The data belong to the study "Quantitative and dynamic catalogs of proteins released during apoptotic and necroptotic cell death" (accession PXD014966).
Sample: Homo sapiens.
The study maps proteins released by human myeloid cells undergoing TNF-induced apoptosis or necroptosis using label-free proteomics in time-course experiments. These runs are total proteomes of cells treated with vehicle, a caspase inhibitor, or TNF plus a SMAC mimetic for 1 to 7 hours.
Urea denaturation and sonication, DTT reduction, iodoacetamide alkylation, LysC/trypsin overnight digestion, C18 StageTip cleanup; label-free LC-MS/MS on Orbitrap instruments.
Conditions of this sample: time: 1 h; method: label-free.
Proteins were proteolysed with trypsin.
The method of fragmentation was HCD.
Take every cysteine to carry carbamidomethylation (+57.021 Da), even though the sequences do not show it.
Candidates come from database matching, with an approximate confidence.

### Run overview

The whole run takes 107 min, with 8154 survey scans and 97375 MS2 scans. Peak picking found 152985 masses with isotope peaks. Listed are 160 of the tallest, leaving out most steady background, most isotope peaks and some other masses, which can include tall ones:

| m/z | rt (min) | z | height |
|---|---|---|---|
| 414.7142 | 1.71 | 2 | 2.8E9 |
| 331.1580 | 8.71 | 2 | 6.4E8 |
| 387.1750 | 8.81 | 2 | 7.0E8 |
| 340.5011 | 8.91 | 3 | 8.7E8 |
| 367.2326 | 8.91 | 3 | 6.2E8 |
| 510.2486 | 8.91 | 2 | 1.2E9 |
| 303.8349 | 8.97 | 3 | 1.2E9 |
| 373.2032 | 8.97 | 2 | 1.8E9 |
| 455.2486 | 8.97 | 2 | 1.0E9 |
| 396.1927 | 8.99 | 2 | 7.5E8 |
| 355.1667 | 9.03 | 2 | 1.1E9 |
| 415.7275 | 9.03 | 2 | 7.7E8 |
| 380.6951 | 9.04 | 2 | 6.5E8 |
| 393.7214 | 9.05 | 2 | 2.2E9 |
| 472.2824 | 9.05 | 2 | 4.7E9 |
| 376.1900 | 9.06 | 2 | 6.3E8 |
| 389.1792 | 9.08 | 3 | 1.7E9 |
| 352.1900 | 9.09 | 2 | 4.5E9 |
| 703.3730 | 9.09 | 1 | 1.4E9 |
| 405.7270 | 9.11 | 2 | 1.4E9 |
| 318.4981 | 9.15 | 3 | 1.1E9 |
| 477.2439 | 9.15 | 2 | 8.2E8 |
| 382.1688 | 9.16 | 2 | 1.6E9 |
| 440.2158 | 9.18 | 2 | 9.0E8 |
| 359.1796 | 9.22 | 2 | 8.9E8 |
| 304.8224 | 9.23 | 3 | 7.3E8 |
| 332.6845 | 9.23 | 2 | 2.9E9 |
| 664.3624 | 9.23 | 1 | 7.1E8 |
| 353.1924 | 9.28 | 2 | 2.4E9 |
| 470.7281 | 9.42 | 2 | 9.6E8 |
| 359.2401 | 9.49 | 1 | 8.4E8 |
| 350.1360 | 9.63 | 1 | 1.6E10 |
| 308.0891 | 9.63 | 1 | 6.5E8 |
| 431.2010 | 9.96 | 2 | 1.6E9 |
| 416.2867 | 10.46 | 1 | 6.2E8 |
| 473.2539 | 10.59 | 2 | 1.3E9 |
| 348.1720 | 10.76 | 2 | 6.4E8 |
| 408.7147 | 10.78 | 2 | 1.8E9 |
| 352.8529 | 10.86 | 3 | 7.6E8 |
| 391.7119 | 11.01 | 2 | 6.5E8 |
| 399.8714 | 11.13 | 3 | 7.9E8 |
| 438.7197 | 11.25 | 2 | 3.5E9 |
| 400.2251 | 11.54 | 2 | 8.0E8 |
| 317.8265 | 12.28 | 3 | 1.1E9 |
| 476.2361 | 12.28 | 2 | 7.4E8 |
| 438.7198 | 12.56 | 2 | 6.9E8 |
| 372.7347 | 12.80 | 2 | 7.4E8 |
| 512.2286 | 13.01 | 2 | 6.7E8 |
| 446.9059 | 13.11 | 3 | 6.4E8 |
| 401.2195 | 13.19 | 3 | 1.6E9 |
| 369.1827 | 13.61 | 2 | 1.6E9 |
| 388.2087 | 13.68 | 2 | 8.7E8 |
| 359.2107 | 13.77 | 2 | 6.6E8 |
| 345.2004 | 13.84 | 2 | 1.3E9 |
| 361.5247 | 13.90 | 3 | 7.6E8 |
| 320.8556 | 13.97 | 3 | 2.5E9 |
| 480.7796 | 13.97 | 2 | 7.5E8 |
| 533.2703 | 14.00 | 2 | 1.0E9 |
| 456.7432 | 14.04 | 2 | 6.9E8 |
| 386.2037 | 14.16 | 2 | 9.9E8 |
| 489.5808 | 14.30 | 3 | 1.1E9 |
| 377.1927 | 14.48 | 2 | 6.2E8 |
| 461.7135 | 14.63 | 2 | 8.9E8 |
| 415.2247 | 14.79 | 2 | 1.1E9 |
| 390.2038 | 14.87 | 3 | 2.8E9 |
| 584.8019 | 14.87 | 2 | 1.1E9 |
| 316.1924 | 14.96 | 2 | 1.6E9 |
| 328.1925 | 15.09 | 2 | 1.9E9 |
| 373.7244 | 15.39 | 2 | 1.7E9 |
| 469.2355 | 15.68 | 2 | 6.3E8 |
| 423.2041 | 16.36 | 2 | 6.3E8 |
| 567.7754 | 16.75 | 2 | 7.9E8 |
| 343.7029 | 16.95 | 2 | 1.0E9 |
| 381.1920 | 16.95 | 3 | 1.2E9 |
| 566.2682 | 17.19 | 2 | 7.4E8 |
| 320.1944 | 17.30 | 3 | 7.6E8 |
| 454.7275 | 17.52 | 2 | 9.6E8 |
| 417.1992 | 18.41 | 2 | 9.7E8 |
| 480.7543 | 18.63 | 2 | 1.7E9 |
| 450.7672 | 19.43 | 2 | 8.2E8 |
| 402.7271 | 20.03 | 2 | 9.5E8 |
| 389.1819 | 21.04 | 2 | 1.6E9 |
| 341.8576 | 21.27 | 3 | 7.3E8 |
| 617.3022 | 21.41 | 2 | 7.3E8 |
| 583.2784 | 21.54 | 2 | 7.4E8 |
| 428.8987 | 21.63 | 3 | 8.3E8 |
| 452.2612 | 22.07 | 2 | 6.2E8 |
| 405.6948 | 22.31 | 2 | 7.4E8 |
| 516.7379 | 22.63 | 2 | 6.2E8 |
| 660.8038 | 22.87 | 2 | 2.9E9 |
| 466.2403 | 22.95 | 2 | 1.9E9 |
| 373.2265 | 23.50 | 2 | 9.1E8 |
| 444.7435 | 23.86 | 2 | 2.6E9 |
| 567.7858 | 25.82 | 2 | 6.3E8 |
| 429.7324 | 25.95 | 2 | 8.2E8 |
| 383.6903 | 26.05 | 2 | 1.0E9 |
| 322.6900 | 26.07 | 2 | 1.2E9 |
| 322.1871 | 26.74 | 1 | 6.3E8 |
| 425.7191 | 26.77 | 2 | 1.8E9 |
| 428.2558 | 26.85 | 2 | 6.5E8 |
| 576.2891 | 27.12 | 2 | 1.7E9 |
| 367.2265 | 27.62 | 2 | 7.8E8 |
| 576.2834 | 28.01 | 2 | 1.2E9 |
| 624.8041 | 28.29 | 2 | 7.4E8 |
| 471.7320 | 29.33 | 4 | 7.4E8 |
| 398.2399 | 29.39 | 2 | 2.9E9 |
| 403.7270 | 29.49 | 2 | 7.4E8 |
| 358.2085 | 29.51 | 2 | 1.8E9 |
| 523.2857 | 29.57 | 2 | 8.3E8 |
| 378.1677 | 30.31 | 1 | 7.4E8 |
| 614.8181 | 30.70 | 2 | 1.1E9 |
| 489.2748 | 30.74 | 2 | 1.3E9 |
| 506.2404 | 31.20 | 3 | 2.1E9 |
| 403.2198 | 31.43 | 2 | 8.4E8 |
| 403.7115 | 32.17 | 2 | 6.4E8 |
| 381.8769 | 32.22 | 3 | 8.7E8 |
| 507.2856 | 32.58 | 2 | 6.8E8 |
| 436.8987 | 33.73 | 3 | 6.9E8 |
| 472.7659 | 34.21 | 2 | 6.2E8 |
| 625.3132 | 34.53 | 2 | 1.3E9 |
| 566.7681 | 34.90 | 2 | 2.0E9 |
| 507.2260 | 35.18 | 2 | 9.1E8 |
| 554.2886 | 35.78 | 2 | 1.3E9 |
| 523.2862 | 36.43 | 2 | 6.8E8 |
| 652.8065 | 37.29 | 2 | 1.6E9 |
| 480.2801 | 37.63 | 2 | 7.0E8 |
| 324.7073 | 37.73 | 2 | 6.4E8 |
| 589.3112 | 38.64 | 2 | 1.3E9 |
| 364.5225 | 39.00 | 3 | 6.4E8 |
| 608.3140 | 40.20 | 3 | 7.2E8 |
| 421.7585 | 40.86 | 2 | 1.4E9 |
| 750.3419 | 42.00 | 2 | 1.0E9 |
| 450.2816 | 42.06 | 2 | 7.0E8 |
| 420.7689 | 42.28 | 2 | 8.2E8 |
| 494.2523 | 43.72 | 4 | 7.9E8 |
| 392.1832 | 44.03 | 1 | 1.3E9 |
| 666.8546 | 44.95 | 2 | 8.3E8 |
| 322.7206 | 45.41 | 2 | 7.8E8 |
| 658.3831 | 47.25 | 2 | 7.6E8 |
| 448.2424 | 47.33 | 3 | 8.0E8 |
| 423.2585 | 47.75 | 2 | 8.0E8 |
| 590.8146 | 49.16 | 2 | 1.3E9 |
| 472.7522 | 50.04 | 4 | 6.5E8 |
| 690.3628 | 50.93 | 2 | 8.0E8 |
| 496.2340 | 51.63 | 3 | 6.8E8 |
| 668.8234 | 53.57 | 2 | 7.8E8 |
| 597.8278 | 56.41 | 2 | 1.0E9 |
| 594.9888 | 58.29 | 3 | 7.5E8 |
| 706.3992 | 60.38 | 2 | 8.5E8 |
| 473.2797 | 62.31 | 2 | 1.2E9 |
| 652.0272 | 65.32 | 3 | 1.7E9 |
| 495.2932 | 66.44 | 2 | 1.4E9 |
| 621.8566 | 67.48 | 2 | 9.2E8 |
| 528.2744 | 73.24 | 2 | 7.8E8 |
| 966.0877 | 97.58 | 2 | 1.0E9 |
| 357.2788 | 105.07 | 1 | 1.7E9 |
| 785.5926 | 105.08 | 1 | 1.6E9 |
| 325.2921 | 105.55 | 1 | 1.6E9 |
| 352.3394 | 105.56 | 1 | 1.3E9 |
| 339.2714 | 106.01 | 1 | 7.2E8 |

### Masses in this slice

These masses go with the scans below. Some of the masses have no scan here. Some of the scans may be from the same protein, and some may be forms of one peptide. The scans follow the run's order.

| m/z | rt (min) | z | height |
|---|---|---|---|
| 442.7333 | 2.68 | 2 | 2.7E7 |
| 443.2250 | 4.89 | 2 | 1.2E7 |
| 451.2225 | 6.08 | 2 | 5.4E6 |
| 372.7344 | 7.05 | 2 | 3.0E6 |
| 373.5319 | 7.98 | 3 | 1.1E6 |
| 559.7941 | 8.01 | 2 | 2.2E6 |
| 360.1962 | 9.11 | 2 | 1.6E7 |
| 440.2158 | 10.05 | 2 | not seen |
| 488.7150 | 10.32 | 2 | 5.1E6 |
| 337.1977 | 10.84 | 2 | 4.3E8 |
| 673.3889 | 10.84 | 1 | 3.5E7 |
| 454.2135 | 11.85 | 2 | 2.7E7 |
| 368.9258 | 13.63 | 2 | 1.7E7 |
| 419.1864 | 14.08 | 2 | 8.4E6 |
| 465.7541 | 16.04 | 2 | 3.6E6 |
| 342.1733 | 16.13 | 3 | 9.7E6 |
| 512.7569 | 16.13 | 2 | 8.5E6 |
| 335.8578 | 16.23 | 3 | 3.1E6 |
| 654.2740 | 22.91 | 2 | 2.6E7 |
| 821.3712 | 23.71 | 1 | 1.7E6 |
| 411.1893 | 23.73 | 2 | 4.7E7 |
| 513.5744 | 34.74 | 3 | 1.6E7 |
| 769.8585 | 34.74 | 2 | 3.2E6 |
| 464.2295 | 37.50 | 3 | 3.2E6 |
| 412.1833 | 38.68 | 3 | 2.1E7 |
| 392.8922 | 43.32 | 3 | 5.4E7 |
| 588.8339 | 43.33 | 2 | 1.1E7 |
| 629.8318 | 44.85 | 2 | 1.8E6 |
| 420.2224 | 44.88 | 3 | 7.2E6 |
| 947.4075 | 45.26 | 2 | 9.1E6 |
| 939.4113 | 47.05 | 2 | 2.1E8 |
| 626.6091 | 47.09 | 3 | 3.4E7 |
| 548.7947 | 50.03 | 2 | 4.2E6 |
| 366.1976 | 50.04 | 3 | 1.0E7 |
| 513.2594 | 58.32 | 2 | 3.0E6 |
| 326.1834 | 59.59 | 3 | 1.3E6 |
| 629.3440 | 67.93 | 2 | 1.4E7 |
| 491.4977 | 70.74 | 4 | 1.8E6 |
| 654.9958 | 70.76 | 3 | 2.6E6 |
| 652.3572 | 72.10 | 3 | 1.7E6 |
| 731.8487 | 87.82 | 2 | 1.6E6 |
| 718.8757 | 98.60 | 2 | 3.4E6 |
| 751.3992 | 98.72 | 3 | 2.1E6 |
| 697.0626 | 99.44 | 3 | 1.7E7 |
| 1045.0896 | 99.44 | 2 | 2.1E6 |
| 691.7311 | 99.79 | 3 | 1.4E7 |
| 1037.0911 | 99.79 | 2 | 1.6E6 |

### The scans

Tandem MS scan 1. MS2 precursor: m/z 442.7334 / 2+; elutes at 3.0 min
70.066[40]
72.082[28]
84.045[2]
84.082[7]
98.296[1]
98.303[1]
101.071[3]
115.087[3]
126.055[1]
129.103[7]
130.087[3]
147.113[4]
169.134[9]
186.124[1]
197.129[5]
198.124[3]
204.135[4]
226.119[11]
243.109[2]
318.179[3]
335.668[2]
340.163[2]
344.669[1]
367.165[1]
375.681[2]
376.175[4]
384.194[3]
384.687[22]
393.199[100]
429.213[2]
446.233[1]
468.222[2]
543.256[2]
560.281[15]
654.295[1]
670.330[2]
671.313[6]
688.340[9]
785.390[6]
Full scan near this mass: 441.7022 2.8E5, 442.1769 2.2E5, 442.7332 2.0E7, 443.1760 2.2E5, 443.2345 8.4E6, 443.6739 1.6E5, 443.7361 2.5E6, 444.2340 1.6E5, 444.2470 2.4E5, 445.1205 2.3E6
Peaks accounted for: 70.066 immonium P; 72.082 immonium V; 84.045 immonium Q-NH3; 84.082 immonium K-NH3; 101.071 immonium Q; 129.103 y(1)-H2O; 130.087 y(1)-NH3; 147.113 y(1); 169.134 a(2); 186.124 y(2)-H2O; 197.129 b(2); 198.124 internal PQ-CO; 204.135 y(2); 226.119 internal PQ; 243.109 internal QN; 318.179 y(3); 340.163 internal PQN; 344.669 y(6)^2; 384.687 y(7)-NH3^2; 393.199 y(7)^2; 429.213 y(4)-NH3; 446.233 y(4); 468.222 internal PQNQ; 543.256 y(5)-NH3; 560.281 y(5); 671.313 y(6)-NH3; 688.340 y(6); 785.390 y(7)
Peptide matches:
* VPQNQNGK [99%]
Source protein: Nucleolin (NCL, P19338)

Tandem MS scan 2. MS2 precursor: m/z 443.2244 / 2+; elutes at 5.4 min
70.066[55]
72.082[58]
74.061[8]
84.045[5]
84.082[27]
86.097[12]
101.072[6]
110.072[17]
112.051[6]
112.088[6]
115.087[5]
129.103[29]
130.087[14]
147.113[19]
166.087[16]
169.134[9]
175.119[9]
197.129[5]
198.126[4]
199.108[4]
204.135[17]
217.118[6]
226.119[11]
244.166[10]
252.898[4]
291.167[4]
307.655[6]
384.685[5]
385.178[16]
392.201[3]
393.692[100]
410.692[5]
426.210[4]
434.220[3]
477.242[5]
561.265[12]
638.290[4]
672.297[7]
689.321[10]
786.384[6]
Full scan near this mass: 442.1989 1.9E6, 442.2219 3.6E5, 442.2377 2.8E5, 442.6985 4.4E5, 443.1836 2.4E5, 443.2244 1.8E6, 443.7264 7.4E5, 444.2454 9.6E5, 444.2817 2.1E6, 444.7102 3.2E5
Compared with scan 1, this peptide measures about 0.98 Da heavier. The peaks in common include that scan's b(2), y(1) and y(2). Moved by the same mass, divided by the ion's charge: scan 1's y(5) to 561.265, y(6) to 689.321, y(7)^2 to 393.692.
Peaks accounted for: 70.066 immonium P; 72.082 immonium V; 84.045 immonium Q-NH3; 84.082 immonium K-NH3; 101.072 immonium Q; 129.103 y(1)-H2O; 130.087 y(1)-NH3; 147.113 y(1); 169.134 a(2); 197.129 b(2); 198.126 internal PQ-CO; 204.135 y(2); 226.119 internal PQ; 385.178 y(7)-NH3^2; 393.692 y(7)^2; 434.220 p-H2O^2; 561.265 y(5); 672.297 y(6)-NH3; 689.321 y(6)
Peptide matches:
* VPQNQN[Deamidated]GK [90%]
* VPQN[Deamidated]QNGK [5%]
Source protein: Nucleolin (NCL, P19338)

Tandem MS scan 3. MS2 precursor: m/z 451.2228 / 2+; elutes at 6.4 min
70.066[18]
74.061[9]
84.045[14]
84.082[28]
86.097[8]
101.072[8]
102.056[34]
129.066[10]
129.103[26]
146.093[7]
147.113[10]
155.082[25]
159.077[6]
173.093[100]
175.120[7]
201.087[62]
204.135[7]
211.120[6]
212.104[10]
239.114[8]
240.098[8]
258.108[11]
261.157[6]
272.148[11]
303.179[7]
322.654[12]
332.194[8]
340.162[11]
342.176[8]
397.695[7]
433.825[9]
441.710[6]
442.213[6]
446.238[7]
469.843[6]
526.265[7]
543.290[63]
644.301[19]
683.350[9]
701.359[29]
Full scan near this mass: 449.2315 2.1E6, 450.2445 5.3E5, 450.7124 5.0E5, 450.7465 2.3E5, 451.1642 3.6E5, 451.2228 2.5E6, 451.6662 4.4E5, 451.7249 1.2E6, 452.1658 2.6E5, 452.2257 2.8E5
Peaks accounted for: 70.066 immonium P; 74.061 immonium T; 84.045 immonium E-H2O; 84.082 immonium K-NH3; 101.072 immonium Q; 102.056 immonium E; 129.103 y(1)-H2O; 147.113 y(1); 159.077 internal GT; 173.093 a(2); 201.087 b(2); 204.135 y(2); 212.104 internal PN; 240.098 b(3)-H2O; 258.108 b(3); 272.148 y(5)^2; 332.194 y(3); 340.162 internal PNQ; 342.176 y(7)-H2O^2; 446.238 y(4); 526.265 y(5)-NH3; 543.290 y(5); 683.350 y(7)-H2O; 701.359 y(7)
Peptide matches:
* AEGTPNQGK [99%]
Source protein: Ribosome-binding protein 1 (RRBP1, Q9P2E9)

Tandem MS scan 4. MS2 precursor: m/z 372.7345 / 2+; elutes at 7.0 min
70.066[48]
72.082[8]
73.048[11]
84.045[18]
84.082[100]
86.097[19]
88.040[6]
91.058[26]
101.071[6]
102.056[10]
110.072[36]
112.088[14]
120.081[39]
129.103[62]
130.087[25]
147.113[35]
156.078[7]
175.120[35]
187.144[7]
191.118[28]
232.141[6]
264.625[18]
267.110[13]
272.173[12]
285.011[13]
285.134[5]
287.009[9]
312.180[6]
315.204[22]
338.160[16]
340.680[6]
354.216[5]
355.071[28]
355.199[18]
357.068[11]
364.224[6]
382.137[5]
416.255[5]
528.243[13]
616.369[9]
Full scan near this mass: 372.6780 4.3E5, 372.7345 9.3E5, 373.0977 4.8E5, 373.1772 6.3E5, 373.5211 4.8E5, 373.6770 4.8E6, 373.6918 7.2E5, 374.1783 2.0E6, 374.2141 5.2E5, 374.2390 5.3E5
Peaks accounted for: 70.066 immonium P; 72.082 immonium V; 84.082 immonium K-NH3; 129.103 y(1)-H2O; 130.087 y(1)-NH3; 147.113 y(1); 315.204 y(3); 364.224 p-NH3^2; 416.255 y(4); 616.369 y(6)
Peptide matches:
* KTVTPAK [98%]
Source protein: Nucleolin (NCL, P19338)

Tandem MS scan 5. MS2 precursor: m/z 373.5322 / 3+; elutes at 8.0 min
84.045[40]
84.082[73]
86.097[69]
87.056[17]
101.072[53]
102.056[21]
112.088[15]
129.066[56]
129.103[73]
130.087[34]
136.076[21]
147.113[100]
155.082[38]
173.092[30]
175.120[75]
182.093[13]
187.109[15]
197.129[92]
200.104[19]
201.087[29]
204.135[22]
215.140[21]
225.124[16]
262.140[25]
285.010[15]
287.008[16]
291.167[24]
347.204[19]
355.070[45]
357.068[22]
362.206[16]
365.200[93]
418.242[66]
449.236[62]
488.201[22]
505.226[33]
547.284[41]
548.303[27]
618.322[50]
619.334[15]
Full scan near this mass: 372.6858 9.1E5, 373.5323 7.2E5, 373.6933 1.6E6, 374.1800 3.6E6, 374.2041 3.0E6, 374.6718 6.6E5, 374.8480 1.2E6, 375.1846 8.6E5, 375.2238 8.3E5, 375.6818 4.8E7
Peaks accounted for: 84.045 immonium Q-NH3; 84.082 immonium K-NH3; 87.056 immonium N; 101.072 immonium Q; 129.103 y(1)-H2O; 130.087 y(1)-NH3; 147.113 y(1); 547.284 y(5); 618.322 y(6)
Peptide matches:
* KADSVANQGTK [90%]
Source protein: Ribosome-binding protein 1 (RRBP1, Q9P2E9)

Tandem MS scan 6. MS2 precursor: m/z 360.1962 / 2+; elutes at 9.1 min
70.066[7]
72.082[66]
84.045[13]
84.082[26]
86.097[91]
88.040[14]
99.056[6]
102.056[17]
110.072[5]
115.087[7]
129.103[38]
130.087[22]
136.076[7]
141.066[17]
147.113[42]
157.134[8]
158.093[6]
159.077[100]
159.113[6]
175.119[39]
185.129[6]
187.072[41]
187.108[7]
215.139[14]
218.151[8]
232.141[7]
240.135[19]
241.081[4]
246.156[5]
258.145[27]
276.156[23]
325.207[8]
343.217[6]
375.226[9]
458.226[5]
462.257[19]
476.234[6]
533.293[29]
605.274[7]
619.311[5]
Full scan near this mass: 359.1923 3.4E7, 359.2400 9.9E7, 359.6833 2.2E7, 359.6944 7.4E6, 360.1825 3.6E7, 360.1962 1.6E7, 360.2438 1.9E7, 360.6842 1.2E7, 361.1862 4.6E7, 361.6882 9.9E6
Peaks accounted for: 72.082 immonium V; 141.066 b(2)-H2O; 158.093 y(1)-NH3; 159.077 b(2); 175.119 y(1); 232.141 y(2); 240.135 b(3)-H2O; 258.145 b(3)
Peptide matches:
* SAVVMGR [75%]
Source protein: Nonsense-mediated mRNA decay factor SMG8 (SMG8, Q8ND04), if the peptide is right

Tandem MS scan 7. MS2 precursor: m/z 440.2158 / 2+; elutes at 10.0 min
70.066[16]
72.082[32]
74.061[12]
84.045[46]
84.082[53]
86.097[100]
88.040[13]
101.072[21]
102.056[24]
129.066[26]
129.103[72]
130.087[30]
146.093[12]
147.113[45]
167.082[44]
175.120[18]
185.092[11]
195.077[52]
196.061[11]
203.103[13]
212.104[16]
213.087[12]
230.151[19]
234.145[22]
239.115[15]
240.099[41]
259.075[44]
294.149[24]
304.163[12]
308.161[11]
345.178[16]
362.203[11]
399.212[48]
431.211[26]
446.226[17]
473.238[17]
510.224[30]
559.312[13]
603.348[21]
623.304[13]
Peaks accounted for: 84.045 immonium E-H2O; 84.082 immonium K-NH3; 86.097 immonium L/I; 101.072 a(1); 102.056 immonium E; 129.103 y(1)-H2O; 130.087 y(1)-NH3; 147.113 y(1); 230.151 y(2)-CH4SO; 239.115 b(2)-H2O; 240.099 b(2)-NH3; 294.149 y(2); 431.211 p-H2O^2; 446.226 y(4)-CH4SO; 510.224 y(4); 559.312 y(5)-CH4SO; 623.304 y(5)
Peptide matches:
* QQLSEM[Oxidation]K [90%]
Source protein: Ribosome-binding protein 1 (RRBP1, Q9P2E9)

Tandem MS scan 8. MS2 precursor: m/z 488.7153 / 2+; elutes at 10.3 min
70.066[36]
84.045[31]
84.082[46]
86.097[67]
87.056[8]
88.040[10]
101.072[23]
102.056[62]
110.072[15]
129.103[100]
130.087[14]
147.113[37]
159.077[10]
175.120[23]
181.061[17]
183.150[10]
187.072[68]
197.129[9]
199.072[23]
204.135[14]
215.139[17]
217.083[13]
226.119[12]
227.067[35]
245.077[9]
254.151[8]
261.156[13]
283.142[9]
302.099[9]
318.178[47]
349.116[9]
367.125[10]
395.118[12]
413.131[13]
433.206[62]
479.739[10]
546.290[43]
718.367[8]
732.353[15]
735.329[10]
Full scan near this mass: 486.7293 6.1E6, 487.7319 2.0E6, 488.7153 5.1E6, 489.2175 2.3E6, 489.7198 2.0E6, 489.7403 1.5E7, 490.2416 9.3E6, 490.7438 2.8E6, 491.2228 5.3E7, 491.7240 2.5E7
Peaks accounted for: 84.045 immonium E-H2O; 84.082 immonium K-NH3; 86.097 immonium L/I; 87.056 immonium N; 88.040 immonium D; 102.056 a(1); 129.103 y(1)-H2O; 130.087 y(1)-NH3; 147.113 y(1); 159.077 internal GE-CO; 187.072 internal GE; 217.083 a(2); 227.067 b(2)-H2O; 245.077 b(2); 261.156 y(2); 302.099 b(3); 318.178 y(3); 413.131 b(4)-H2O; 433.206 y(4); 546.290 y(5); 732.353 y(7)
Peptide matches:
* EDGEIDGNK [99%]
Source protein: Nucleolin (NCL, P19338)

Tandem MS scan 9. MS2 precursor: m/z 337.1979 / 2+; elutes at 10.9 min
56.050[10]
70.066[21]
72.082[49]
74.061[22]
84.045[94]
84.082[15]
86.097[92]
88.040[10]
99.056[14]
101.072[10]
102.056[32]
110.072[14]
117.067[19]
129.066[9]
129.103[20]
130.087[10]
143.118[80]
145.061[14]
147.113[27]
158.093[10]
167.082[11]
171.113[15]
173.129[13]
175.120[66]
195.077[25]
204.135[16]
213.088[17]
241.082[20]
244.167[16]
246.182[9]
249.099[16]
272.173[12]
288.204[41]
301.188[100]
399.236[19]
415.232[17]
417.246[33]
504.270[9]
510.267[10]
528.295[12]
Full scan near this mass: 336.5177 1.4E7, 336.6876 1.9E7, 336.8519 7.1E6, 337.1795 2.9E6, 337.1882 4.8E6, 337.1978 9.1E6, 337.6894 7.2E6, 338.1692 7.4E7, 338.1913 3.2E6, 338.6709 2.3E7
Peaks accounted for: 70.066 immonium P; 72.082 immonium V; 74.061 immonium T; 84.082 immonium K-NH3; 129.103 y(1)-H2O; 130.087 y(1)-NH3; 143.118 a(2); 147.113 y(1); 171.113 b(2); 204.135 y(2); 244.167 a(3); 301.188 y(3)
Peptide matches:
* AVTTPGK [85%]
Source protein: Nucleolin (NCL, P19338)

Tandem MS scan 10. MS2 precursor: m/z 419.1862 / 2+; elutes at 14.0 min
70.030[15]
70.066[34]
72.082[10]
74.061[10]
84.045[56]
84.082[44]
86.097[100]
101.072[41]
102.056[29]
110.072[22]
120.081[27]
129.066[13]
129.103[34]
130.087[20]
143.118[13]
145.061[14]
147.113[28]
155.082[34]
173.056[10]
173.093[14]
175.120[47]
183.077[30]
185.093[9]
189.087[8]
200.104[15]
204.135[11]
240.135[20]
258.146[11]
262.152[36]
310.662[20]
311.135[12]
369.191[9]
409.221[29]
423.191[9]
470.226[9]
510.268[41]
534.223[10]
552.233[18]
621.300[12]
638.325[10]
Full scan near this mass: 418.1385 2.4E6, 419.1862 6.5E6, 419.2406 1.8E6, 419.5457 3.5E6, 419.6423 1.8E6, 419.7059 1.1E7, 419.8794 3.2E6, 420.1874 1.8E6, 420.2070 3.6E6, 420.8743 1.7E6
Peaks accounted for: 84.045 immonium E-H2O; 84.082 immonium K-NH3; 86.097 immonium L/I; 102.056 immonium E; 129.103 y(1)-H2O; 130.087 y(1)-NH3; 145.061 a(2); 147.113 y(1); 173.056 b(2); 258.146 a(3); 423.191 y(3); 534.223 y(4)-H2O; 552.233 y(4)
Peptide matches:
* DGLEM[Oxidation]EK [99%]
Source protein: Translationally-controlled tumor protein (TPT1, P13693)

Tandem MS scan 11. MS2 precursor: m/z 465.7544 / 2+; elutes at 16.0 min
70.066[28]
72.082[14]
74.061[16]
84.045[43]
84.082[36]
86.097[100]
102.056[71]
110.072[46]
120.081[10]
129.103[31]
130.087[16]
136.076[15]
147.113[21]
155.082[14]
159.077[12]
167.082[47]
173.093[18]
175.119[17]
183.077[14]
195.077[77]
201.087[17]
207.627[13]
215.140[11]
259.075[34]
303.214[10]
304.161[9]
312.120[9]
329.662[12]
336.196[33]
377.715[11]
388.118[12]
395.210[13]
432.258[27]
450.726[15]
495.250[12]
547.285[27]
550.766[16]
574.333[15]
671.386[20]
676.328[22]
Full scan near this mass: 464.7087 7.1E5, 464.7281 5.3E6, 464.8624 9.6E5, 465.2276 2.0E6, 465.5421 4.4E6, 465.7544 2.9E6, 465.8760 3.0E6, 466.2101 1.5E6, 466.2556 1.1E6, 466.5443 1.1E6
Peaks accounted for: 70.066 immonium P; 72.082 immonium V; 74.061 a(1); 159.077 b(2); 175.119 y(1); 336.196 y(7)^2; 377.715 y(8)-H2O^2; 574.333 y(6); 671.386 y(7)
Peptide matches:
* TGTPGAVATR [90%]
Source protein: Ras-related protein Rab-37 (RAB37, Q96AX2)

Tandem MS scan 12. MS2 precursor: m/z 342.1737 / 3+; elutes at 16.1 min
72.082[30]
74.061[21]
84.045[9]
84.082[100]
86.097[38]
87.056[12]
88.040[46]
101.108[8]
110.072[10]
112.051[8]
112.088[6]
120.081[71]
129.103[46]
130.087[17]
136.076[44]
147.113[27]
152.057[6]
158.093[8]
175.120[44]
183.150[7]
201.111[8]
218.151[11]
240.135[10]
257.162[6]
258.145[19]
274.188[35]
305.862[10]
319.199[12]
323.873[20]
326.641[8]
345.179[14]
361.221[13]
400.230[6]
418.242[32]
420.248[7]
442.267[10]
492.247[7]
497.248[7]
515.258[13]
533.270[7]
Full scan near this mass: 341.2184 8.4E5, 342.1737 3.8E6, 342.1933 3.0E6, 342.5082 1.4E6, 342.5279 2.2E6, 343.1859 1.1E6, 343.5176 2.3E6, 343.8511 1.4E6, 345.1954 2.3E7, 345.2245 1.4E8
Peaks accounted for: 72.082 immonium V; 84.045 immonium E-H2O; 84.082 immonium K-NH3; 88.040 immonium D; 101.108 a(1); 112.088 immonium R-NH3; 120.081 immonium F; 158.093 y(1)-NH3; 175.120 y(1); 201.111 y(4)-NH3^2; 240.135 b(2)-H2O; 257.162 y(2)-NH3; 258.145 b(2); 274.188 y(2); 345.179 b(3); 361.221 y(3); 400.230 y(4)-H2O; 418.242 y(4); 492.247 b(4); 515.258 y(5)-H2O; 533.270 y(5)
Peptide matches:
* KESFDGSVR [99%]
Source protein: Nucleolin (NCL, P19338)

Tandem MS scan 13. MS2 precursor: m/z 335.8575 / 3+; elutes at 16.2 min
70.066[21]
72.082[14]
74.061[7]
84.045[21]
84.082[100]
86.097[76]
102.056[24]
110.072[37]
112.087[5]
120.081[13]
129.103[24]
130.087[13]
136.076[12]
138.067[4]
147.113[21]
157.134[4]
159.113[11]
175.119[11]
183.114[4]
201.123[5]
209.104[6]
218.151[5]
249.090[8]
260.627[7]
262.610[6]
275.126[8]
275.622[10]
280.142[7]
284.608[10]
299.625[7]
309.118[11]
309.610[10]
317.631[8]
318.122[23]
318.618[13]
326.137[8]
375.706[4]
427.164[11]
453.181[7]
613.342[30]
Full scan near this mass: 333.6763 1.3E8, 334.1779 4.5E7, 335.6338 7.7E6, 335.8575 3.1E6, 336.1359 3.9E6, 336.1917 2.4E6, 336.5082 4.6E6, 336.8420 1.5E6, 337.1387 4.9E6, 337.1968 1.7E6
Peaks accounted for: 70.066 immonium P; 86.097 immonium L/I; 110.072 immonium H; 112.087 immonium R-NH3; 157.134 a(2); 175.119 y(1); 280.142 internal AAH; 375.706 y(6)^2; 613.342 y(5)
Peptide matches:
* LAAHPLNNR [75%]
Source protein: DmX-like protein 2 (DMXL2, Q8TDJ6), if the peptide is right

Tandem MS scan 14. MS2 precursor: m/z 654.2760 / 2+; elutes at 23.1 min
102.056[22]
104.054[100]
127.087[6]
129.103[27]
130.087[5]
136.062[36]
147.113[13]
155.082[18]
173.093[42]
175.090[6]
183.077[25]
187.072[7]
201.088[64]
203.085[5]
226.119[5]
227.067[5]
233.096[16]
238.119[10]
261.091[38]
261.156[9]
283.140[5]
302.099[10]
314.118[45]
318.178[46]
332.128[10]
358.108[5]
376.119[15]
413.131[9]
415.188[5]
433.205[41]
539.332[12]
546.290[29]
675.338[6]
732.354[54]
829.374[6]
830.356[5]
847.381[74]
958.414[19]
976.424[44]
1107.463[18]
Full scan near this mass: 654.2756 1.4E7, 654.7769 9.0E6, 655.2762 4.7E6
Relative to scan 8, this peptide measures about 331.12 Da heavier. Shared peaks include scan 8's y(1), y(2), y(3), y(4), y(5) and y(7).
Peaks accounted for: 102.056 a(1); 104.054 immonium M; 129.103 y(1)-H2O; 130.087 y(1)-NH3; 147.113 y(1); 173.093 a(2); 175.090 internal AM-CO; 183.077 b(2)-H2O; 187.072 internal GE; 201.088 b(2); 203.085 internal AM; 233.096 internal ME-CO; 261.091 internal ME; 261.156 y(2); 302.099 internal EDG; 314.118 b(3)-H2O; 318.178 y(3); 332.128 b(3); 358.108 internal MED-H2O; 376.119 internal MED; 433.205 y(4); 546.290 y(5); 675.338 y(6); 732.354 y(7); 829.374 y(8)-H2O; 830.356 y(8)-NH3; 847.381 y(8); 958.414 y(9)-H2O; 976.424 y(9); 1107.463 y(10)
Peptide matches:
* EAMEDGEIDGNK [99%]
Source protein: Nucleolin (NCL, P19338)

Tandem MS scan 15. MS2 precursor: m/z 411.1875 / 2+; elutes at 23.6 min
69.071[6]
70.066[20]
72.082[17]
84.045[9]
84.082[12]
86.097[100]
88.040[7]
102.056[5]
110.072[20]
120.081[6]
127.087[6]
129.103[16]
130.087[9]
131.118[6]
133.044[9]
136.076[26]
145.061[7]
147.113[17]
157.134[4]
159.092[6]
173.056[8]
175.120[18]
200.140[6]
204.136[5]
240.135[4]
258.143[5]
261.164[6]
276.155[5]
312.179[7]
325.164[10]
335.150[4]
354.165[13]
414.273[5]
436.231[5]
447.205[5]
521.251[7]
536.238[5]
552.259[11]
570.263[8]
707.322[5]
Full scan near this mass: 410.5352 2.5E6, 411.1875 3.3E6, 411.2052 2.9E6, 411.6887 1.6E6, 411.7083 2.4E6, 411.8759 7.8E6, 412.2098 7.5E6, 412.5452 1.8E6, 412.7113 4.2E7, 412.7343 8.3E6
Relative to scan 10, this peptide measures about 16.00 Da lighter. Shared peaks include scan 10's b(2) and y(1). Shifted by that mass: scan 10's y(4) to 536.238.
Peaks accounted for: 84.045 immonium E-H2O; 84.082 immonium K-NH3; 86.097 immonium L/I; 88.040 a(1); 102.056 immonium E; 129.103 y(1)-H2O; 130.087 y(1)-NH3; 145.061 a(2); 147.113 y(1); 173.056 b(2); 258.143 a(3); 276.155 y(2); 325.164 y(5)^2; 536.238 y(4)
Peptide matches:
* DGLEMEK [95%]
Source protein: Translationally-controlled tumor protein (TPT1, P13693)

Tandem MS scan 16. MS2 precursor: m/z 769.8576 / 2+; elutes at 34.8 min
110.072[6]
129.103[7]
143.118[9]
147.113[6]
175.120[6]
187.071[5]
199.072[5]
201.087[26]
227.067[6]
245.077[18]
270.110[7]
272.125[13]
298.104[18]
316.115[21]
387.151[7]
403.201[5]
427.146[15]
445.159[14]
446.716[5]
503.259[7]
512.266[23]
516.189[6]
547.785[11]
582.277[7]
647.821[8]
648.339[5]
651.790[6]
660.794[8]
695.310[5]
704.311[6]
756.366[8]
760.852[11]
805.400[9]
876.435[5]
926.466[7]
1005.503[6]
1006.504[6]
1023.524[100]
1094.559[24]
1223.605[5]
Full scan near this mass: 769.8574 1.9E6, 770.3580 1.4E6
Peaks accounted for: 110.072 immonium H; 187.071 internal DA; 201.087 internal AE; 227.067 b(2)-H2O; 245.077 b(2); 272.125 internal AEA; 298.104 b(3)-H2O; 316.115 b(3); 387.151 internal DAEA; 427.146 b(4)-H2O; 445.159 b(4); 503.259 y(9)-H2O^2; 512.266 y(9)^2; 516.189 b(5); 547.785 y(10)^2; 647.821 y(12)^2; 651.790 b(12)-H2O^2; 660.794 b(12)^2; 695.310 b(13)-H2O^2; 704.311 b(13)^2; 756.366 y(6); 760.852 p-H2O^2; 926.466 y(8); 1005.503 y(9)-H2O; 1006.504 y(9)-NH3; 1023.524 y(9); 1094.559 y(10); 1223.605 y(11)
Peptide matches:
* EDAEAPGIRDHESL [99%]
Source protein: Hepatoma-derived growth factor (HDGF, P51858)

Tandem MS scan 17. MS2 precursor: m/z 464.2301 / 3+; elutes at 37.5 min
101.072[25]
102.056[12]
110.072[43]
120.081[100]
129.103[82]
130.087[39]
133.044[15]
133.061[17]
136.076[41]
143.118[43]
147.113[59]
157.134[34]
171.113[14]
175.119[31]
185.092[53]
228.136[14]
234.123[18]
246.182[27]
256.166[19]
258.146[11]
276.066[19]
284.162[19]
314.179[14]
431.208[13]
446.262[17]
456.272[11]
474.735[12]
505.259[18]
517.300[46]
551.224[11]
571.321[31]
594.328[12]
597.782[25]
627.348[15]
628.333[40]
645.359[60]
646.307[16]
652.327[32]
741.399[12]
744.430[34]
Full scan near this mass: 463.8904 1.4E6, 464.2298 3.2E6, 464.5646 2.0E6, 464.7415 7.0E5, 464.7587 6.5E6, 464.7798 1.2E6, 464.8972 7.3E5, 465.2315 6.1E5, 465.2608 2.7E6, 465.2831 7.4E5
Peaks accounted for: 101.072 immonium Q; 110.072 immonium H; 120.081 immonium F; 129.103 y(1)-H2O; 130.087 y(1)-NH3; 147.113 y(1); 256.166 a(3); 258.146 y(2)-NH3; 284.162 b(3); 431.208 y(11)^3; 551.224 internal PSDNH; 594.328 y(5); 597.782 y(10)^2; 646.307 y(11)^2; 741.399 y(6)
Peptide matches:
* VPSDNHFAFTQK [99%]
Source protein: Chondroitin sulfate synthase 1 (CHSY1, Q86X52)

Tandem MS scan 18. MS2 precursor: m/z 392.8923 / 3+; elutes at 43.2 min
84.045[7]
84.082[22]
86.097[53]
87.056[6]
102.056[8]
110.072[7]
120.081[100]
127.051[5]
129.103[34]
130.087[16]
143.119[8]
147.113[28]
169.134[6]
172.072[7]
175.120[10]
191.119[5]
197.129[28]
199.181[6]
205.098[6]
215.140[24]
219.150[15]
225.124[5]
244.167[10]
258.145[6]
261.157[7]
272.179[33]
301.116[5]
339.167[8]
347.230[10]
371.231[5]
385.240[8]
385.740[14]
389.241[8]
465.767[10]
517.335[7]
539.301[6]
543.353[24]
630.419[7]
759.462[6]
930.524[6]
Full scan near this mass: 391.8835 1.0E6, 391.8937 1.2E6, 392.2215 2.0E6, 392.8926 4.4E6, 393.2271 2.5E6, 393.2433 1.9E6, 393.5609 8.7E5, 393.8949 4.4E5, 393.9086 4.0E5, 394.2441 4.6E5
Peaks accounted for: 84.045 immonium E-H2O; 84.082 immonium K-NH3; 86.097 immonium L/I; 87.056 immonium N; 102.056 immonium E; 120.081 immonium F; 129.103 y(1)-H2O; 130.087 y(1)-NH3; 147.113 y(1); 172.072 internal GN; 205.098 internal FG; 219.150 a(2); 258.145 y(2)-H2O; 301.116 internal GNE; 371.231 y(3)-H2O; 389.241 y(3); 465.767 y(8)^2; 517.335 y(4); 539.301 y(9)^2; 630.419 y(5); 759.462 y(6); 930.524 y(8)
Peptide matches:
* VFGNEIKLEK [99%]
Source protein: Nucleolin (NCL, P19338)

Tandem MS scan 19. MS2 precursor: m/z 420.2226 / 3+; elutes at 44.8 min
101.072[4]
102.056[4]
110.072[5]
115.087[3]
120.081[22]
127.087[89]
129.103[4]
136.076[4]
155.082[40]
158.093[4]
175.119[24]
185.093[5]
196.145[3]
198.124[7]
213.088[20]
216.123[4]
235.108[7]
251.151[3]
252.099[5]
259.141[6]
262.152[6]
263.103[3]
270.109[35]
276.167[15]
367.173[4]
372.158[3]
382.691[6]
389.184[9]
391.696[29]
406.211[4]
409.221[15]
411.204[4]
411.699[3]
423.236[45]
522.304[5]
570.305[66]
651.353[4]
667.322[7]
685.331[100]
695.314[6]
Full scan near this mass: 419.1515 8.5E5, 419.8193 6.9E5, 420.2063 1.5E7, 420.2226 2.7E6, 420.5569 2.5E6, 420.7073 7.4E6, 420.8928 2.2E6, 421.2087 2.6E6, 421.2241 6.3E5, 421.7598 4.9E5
Peaks accounted for: 101.072 immonium Q; 102.056 immonium E; 110.072 immonium H; 120.081 immonium F; 158.093 y(1)-NH3; 175.119 y(1); 213.088 b(2)-NH3; 262.152 y(2); 367.173 b(3); 409.221 y(3); 522.304 y(4); 570.305 y(9)-H2O^2; 651.353 y(5)
Peptide matches:
* TQHLQELFSR [99%]
Source protein: Probable ATP-dependent RNA helicase DDX20 (DDX20, Q9UHI6)

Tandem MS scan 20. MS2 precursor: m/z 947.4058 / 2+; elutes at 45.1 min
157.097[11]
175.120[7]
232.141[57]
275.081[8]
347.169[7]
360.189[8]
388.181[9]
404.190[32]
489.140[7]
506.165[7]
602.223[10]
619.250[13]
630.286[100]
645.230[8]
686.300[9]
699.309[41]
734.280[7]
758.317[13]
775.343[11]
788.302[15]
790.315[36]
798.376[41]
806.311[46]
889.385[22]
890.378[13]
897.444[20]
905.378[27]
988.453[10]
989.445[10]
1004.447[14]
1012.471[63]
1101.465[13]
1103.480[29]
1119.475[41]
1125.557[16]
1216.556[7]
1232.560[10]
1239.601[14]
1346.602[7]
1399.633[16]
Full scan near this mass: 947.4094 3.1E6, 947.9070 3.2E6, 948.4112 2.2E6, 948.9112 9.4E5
Peaks accounted for: none made
Peptide matches: none found

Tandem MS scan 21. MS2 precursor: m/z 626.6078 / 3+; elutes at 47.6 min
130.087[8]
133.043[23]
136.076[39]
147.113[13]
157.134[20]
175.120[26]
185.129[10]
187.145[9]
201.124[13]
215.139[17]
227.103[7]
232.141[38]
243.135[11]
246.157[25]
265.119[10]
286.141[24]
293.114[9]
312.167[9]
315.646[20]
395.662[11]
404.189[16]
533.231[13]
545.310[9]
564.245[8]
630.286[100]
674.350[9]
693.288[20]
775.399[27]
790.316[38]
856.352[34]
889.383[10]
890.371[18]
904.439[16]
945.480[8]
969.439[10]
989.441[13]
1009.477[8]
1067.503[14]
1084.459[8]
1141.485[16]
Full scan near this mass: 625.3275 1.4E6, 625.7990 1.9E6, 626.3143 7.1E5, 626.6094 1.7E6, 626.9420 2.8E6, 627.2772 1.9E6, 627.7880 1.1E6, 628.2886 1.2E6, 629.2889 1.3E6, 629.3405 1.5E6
Peaks accounted for: 133.043 immonium C(cam); 175.120 y(1); 227.103 internal PE; 232.141 y(2); 315.646 y(6)^2; 395.662 y(7)^2; 404.189 y(4); 533.231 y(5); 630.286 y(6); 790.316 y(7); 889.383 y(8); 890.371 b(9); 989.441 b(10)
Peptide matches:
* GVSGSCNIDVVCPEGDGR [90%]
Source protein: Protease 1 (P15636, Achromobacter lyticus), a common contaminant
Likely interfering peptide: ALYETELADAR (2+, m/z 626.32): 185.129 b(2); 246.157 y(2); 545.310 y(5); 674.350 y(6); 775.399 y(7); 904.439 y(8); 1067.503 y(9)

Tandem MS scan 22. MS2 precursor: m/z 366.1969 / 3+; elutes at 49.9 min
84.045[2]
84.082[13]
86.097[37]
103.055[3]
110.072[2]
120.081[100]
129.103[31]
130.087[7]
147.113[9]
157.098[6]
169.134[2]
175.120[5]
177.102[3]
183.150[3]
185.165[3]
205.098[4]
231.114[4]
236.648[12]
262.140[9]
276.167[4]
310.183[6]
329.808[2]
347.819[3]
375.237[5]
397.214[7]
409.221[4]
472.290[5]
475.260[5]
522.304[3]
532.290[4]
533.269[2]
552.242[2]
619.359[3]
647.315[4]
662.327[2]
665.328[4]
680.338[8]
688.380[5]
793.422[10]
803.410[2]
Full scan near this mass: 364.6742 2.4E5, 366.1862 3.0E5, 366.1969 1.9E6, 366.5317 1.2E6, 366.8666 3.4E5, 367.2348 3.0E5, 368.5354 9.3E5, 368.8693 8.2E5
Peaks accounted for: 84.082 immonium K-NH3; 86.097 immonium L/I; 120.081 immonium F; 129.103 y(1)-H2O; 130.087 y(1)-NH3; 147.113 y(1); 157.098 internal GV; 177.102 a(2); 205.098 b(2); 262.140 y(2); 397.214 y(6)^2; 409.221 b(7)-H2O^2; 475.260 y(8)^2; 532.290 internal LFRD; 533.269 y(4); 662.327 y(5)-H2O; 680.338 y(5); 793.422 y(6)
Peptide matches:
* FGVLFRDDK [99%]
Source protein: Costars family protein ABRACL (ABRACL, Q9P1F3)

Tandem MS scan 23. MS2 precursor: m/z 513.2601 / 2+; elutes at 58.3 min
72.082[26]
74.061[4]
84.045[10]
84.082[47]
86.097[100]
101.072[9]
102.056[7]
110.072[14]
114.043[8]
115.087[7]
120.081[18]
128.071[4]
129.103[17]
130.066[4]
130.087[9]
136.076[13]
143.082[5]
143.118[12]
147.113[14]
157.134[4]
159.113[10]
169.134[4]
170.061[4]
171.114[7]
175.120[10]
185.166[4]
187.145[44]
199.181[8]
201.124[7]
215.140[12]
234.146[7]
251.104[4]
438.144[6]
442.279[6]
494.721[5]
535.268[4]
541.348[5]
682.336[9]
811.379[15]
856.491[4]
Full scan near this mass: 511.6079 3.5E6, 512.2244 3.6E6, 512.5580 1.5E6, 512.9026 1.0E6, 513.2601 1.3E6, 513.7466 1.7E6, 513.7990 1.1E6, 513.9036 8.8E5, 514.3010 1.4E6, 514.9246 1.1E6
Peaks accounted for: 74.061 a(1); 84.045 immonium E-H2O; 86.097 immonium L/I; 102.056 immonium E; 120.081 immonium F; 175.120 y(1); 187.145 a(2); 201.124 internal LS; 215.140 b(2); 535.268 y(4); 682.336 y(5); 811.379 y(6)
Peptide matches:
* TLEFCLSR [60%]
Source protein: La-related protein 4B (LARP4B, Q92615), if the peptide is right

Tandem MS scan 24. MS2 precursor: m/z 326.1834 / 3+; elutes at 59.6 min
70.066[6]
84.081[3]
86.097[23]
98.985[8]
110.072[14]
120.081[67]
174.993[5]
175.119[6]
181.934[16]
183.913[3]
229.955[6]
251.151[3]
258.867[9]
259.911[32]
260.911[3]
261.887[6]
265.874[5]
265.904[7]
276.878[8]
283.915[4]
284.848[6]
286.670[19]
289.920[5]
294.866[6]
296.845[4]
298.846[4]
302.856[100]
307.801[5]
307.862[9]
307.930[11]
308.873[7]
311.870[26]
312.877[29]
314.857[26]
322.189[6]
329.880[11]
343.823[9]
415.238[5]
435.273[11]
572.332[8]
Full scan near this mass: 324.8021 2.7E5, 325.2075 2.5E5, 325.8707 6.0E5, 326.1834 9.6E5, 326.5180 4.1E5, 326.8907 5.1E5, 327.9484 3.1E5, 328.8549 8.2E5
Peaks accounted for: 86.097 immonium L/I; 110.072 immonium H; 120.081 immonium F; 175.119 y(1); 286.670 y(4)^2; 322.189 y(2); 415.238 y(7)^2; 435.273 y(3); 572.332 y(4)
Peptide matches:
* FSGLHLFR [99%]
Source protein: Chondroitin sulfate glucuronyltransferase (CHPF2, Q9P2E5)

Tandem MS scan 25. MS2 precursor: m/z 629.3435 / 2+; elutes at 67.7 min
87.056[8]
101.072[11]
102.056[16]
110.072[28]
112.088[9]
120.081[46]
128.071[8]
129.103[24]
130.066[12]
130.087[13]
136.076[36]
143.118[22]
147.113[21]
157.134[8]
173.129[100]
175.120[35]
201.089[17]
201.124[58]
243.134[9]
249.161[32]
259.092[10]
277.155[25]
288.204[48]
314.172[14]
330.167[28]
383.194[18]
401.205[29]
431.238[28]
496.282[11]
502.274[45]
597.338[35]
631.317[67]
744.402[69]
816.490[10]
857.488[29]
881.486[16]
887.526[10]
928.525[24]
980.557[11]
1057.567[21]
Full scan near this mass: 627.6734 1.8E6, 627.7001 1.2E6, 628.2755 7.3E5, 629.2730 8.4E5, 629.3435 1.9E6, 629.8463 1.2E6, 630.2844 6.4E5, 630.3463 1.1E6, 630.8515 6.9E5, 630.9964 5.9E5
Peaks accounted for: 101.072 immonium Q; 102.056 immonium E; 112.088 immonium R-NH3; 173.129 a(2); 175.120 y(1); 201.089 internal EA; 201.124 b(2); 243.134 internal IE; 314.172 internal IEA; 330.167 b(3); 383.194 b(4)-H2O; 401.205 b(4); 431.238 y(4); 496.282 b(5)-H2O; 502.274 y(5); 631.317 y(6); 744.402 y(7); 857.488 y(8); 928.525 y(9); 1057.567 y(10)
Peptide matches:
* SIEALLEAGQAR [99%]
Source protein: Ribosome-binding protein 1 (RRBP1, Q9P2E9)

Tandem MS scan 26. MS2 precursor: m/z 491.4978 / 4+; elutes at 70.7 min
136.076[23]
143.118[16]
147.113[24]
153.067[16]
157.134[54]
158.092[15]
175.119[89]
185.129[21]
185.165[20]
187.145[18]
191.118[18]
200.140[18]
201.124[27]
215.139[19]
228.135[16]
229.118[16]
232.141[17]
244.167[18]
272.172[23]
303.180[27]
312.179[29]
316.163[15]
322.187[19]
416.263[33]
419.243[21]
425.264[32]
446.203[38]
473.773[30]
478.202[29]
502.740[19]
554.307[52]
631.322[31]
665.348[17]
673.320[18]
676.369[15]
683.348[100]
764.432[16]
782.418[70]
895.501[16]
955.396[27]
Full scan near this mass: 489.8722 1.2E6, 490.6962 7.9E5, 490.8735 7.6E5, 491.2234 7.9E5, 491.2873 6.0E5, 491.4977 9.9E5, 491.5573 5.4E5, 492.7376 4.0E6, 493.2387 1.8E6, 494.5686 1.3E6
Peaks accounted for: 158.092 y(1)-NH3; 175.119 y(1); 200.140 internal NL-CO; 201.124 internal EV-CO; 228.135 internal NL; 229.118 internal EV; 312.179 y(2); 425.264 y(3); 478.202 b(8)^2; 554.307 y(4); 683.348 y(5); 782.418 y(6); 895.501 y(7); 955.396 b(8)
Peptide matches:
* M[Oxidation]NVDHEVNLLVEEIHR [99%]
Source protein: Costars family protein ABRACL (ABRACL, Q9P1F3)

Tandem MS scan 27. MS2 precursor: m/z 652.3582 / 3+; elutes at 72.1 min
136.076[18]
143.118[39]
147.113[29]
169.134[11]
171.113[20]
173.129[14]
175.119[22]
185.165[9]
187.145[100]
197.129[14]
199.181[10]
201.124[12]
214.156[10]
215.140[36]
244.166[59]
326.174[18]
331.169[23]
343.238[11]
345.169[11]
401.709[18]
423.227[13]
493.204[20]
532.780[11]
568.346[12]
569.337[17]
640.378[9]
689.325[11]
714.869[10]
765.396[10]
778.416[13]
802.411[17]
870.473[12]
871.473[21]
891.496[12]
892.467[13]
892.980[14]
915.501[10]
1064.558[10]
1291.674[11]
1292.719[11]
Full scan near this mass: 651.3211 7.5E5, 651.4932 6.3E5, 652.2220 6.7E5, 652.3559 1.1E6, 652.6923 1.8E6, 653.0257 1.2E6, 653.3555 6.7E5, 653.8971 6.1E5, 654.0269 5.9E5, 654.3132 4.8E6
Peaks accounted for: none made
Peptide matches: unknown

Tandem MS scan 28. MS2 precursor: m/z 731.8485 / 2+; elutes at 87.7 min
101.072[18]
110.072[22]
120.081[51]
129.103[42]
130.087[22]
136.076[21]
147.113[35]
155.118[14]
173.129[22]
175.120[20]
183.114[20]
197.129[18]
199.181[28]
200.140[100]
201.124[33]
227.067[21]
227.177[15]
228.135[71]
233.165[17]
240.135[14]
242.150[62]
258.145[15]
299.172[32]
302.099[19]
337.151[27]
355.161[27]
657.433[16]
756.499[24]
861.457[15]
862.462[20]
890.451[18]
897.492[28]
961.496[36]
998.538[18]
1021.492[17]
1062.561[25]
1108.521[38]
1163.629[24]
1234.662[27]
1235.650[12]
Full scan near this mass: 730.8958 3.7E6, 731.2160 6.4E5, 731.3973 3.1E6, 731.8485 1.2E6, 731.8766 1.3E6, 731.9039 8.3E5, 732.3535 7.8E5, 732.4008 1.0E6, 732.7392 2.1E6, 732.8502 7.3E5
Peaks accounted for: 120.081 immonium F; 129.103 y(1)-H2O; 130.087 y(1)-NH3; 136.076 immonium Y; 147.113 y(1); 227.067 b(2)-H2O; 302.099 b(3); 897.492 y(7)-CH4SO; 961.496 y(7); 998.538 y(8)-CH4SO
Peptide matches:
* EDGVTPYM[Oxidation]IFFK [90%]
Source protein: Translationally-controlled tumor protein (TPT1, P13693)
Likely interfering peptide: GALLSMDALDLTDK (2+, m/z 731.87): 242.150 b(3); 890.451 y(8); 1021.492 y(9); 1108.521 y(10)

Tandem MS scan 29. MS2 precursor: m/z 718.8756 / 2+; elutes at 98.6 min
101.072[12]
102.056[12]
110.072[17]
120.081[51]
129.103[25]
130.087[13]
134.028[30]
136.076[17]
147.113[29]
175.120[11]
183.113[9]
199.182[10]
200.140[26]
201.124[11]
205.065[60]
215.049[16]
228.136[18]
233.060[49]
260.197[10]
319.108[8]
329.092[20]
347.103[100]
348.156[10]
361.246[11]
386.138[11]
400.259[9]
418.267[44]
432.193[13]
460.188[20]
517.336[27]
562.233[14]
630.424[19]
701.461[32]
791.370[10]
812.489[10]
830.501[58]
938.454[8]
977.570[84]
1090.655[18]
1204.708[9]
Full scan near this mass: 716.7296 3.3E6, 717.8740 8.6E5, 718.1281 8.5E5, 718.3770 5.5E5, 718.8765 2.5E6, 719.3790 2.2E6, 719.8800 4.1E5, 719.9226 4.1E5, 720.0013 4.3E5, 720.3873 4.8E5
Peaks accounted for: none made
Peptide matches: no peptide assigned

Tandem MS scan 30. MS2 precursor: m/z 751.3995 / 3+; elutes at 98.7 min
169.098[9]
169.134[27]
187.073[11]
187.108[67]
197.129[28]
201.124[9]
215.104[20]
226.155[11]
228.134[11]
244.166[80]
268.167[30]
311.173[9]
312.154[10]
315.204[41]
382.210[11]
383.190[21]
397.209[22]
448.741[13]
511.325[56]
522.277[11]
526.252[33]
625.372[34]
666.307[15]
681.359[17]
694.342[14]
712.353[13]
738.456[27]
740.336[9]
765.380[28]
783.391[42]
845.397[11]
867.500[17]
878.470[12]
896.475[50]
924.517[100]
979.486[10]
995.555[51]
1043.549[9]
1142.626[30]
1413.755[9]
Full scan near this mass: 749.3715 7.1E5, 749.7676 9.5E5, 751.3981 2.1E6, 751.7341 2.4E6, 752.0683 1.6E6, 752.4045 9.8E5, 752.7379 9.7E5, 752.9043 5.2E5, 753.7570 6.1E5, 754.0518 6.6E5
Peaks accounted for: 169.098 internal AP; 169.134 internal VP-CO; 187.073 internal GE; 187.108 a(2); 197.129 internal VP; 215.104 b(2); 226.155 y(2)-H2O; 228.134 internal LN; 244.166 y(2); 268.167 internal PVA; 311.173 internal NPV; 312.154 b(3); 315.204 y(3); 382.210 internal NPVA; 397.209 internal PVAE; 511.325 y(5); 526.252 internal PVAEE; 625.372 y(6); 738.456 y(7); 867.500 y(8); 924.517 y(9); 979.486 b(10)-H2O; 995.555 y(10); 1142.626 y(11)
Peptide matches:
* DVPVAEEVSALFAGELNPVAPK [99%]
Source protein: AP-3 complex subunit delta-1 (AP3D1, O14617)

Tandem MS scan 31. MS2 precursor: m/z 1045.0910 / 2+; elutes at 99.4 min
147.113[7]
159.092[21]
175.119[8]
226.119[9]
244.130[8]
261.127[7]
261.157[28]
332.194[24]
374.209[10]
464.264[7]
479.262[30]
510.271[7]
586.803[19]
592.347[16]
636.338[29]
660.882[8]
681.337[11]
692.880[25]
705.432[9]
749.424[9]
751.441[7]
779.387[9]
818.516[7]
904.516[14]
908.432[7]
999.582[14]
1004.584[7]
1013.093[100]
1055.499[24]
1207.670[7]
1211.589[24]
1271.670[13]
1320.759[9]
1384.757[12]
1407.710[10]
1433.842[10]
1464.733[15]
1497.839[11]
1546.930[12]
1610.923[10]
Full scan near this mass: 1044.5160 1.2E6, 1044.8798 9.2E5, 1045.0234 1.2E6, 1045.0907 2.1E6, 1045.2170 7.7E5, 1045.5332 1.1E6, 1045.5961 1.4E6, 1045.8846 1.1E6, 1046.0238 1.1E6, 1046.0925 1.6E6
Peaks accounted for: 147.113 y(1); 244.130 y(2)-NH3; 261.127 b(2); 261.157 y(2); 332.194 y(3); 374.209 b(3); 479.262 y(4); 586.803 b(10)^2; 592.347 y(5); 636.338 b(11)^2; 692.880 b(12)^2; 705.432 y(6); 749.424 b(13)^2; 751.441 y(13)^2; 818.516 y(7); 1013.093 p-CH4SO^2; 1207.670 b(11)-CH4SO; 1271.670 b(11); 1320.759 b(12)-CH4SO; 1384.757 b(12); 1433.842 b(13)-CH4SO; 1497.839 b(13); 1546.930 b(14)-CH4SO; 1610.923 b(14)
Peptide matches:
* M[Oxidation]LLVDELRDAVLLLFANK [99%]
Source protein: ADP-ribosylation factor 4 (ARF4, P18085)

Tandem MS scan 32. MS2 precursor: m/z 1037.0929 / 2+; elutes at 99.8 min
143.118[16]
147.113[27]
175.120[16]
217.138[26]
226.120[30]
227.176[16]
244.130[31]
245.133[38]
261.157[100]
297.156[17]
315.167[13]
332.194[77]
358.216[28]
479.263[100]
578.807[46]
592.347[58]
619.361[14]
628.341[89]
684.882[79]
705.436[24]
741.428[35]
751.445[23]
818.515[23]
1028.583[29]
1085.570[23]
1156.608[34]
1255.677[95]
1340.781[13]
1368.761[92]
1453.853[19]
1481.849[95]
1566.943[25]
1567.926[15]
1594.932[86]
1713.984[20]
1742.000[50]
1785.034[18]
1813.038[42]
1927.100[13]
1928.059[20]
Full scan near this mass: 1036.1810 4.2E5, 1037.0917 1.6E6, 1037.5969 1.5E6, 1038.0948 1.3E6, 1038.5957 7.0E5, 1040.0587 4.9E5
Against scan 31, the neutral mass is about 16.00 Da lighter. The peaks in common include that scan's y(1), y(2), y(3), y(4), y(5), y(6), y(7) and y(13)^2. Shifted by that mass, divided by the ion's charge: scan 31's b(2) to 245.133, b(3) to 358.216, b(10)^2 to 578.807, b(11) to 1255.677, b(11)^2 to 628.341.
Peaks accounted for: 147.113 y(1); 217.138 a(2); 227.176 internal LL; 244.130 y(2)-NH3; 245.133 b(2); 261.157 y(2); 315.167 y(3)-NH3; 332.194 y(3); 358.216 b(3); 479.263 y(4); 578.807 b(10)^2; 592.347 y(5); 628.341 b(11)^2; 684.882 b(12)^2; 705.436 y(6); 741.428 b(13)^2; 751.445 y(13)^2; 818.515 y(7); 1028.583 p-NH3^2; 1085.570 b(9); 1156.608 b(10); 1255.677 b(11); 1368.761 b(12); 1453.853 a(13); 1481.849 b(13); 1566.943 a(14); 1594.932 b(14); 1742.000 b(15); 1785.034 a(16); 1813.038 b(16)
Peptide matches:
* MLLVDELRDAVLLLFANK [99%]
Source protein: ADP-ribosylation factor 4 (ARF4, P18085)

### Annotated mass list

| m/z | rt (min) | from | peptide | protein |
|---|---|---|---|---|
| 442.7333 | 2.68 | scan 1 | VPQNQNGK | NCL |
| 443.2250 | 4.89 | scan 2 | VPQNQN[Deamidated]GK (site uncertain) | NCL |
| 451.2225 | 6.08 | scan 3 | AEGTPNQGK | RRBP1 |
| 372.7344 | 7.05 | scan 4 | KTVTPAK | NCL |
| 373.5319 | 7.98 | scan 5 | KADSVANQGTK | RRBP1 |
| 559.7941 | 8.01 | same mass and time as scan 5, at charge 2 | KADSVANQGTK | RRBP1 |
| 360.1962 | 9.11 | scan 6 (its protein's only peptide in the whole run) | SAVVMGR (uncertain) | SMG8, if the peptide is right (rests on one peptide) |
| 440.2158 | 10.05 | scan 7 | QQLSEM[Oxidation]K | RRBP1 |
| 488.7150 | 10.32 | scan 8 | EDGEIDGNK | NCL |
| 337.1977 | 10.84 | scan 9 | AVTTPGK | NCL |
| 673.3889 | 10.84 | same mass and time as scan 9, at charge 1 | AVTTPGK | NCL |
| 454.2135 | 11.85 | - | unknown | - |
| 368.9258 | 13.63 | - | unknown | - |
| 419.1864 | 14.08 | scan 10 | DGLEM[Oxidation]EK | TPT1 |
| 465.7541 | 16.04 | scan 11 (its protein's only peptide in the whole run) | TGTPGAVATR | RAB37 (rests on one peptide) |
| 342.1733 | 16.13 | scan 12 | KESFDGSVR | NCL |
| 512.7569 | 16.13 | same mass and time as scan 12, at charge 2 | KESFDGSVR | NCL |
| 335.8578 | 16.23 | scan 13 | LAAHPLNNR (uncertain) | DMXL2, if the peptide is right |
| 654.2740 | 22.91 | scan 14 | EAMEDGEIDGNK | NCL |
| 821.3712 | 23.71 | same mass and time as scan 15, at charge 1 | DGLEMEK | TPT1 |
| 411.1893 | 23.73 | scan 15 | DGLEMEK | TPT1 |
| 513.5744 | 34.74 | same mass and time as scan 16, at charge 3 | EDAEAPGIRDHESL | HDGF |
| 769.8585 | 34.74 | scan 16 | EDAEAPGIRDHESL | HDGF |
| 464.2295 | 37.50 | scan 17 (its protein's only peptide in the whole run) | VPSDNHFAFTQK | CHSY1 (rests on one peptide) |
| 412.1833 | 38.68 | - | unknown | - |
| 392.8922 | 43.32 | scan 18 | VFGNEIKLEK | NCL |
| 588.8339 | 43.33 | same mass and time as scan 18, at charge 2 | VFGNEIKLEK | NCL |
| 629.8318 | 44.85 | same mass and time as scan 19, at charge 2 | TQHLQELFSR | DDX20 |
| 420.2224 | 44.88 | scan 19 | TQHLQELFSR | DDX20 |
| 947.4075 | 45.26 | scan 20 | unknown | - |
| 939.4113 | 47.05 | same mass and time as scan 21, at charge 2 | GVSGSCNIDVVCPEGDGR | Protease 1 (P15636) of Achromobacter lyticus, a contaminant |
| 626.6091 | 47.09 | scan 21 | GVSGSCNIDVVCPEGDGR | Protease 1 (P15636) of Achromobacter lyticus, a contaminant |
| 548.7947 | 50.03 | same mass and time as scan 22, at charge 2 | FGVLFRDDK | ABRACL |
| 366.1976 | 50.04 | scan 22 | FGVLFRDDK | ABRACL |
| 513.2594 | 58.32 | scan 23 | TLEFCLSR (uncertain) | LARP4B, if the peptide is right |
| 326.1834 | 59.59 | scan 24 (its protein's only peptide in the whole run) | FSGLHLFR | CHPF2 (rests on one peptide) |
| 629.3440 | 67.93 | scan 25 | SIEALLEAGQAR | RRBP1 |
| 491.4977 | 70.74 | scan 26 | M[Oxidation]NVDHEVNLLVEEIHR | ABRACL |
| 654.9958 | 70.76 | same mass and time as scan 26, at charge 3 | M[Oxidation]NVDHEVNLLVEEIHR | ABRACL |
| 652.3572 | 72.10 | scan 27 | unknown | - |
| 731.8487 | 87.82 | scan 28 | EDGVTPYM[Oxidation]IFFK | TPT1 |
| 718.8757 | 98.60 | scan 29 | unknown | - |
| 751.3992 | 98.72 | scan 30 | DVPVAEEVSALFAGELNPVAPK | AP3D1 |
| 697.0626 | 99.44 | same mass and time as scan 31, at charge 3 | M[Oxidation]LLVDELRDAVLLLFANK | ARF4 |
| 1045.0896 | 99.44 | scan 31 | M[Oxidation]LLVDELRDAVLLLFANK | ARF4 |
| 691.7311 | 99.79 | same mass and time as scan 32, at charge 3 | MLLVDELRDAVLLLFANK | ARF4 |
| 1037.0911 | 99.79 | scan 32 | MLLVDELRDAVLLLFANK | ARF4 |

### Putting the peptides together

- Scans 1, 2, 4, 8, 9, 12, 14 and 18: 7 peptides of Nucleolin (NCL, P19338). These scans cover residues 96-109, 371-380, 514-521, 589-597 and 628-639 of its 710 residues.
- Scans 3, 5, 7 and 25: 4 peptides of Ribosome-binding protein 1 (RRBP1, Q9P2E9). These scans cover residues 222-230, 549-559, 959-970 and 1256-1262 of its 1410 residues.
- Scans 10, 15 and 28: 2 peptides of Translationally-controlled tumor protein (TPT1, P13693). These scans cover residues 153-171 of its 172 residues.
- Scans 22 and 26: 2 peptides of Costars family protein ABRACL (ABRACL, Q9P1F3). These scans cover residues 1-16 and 30-38 of its 81 residues.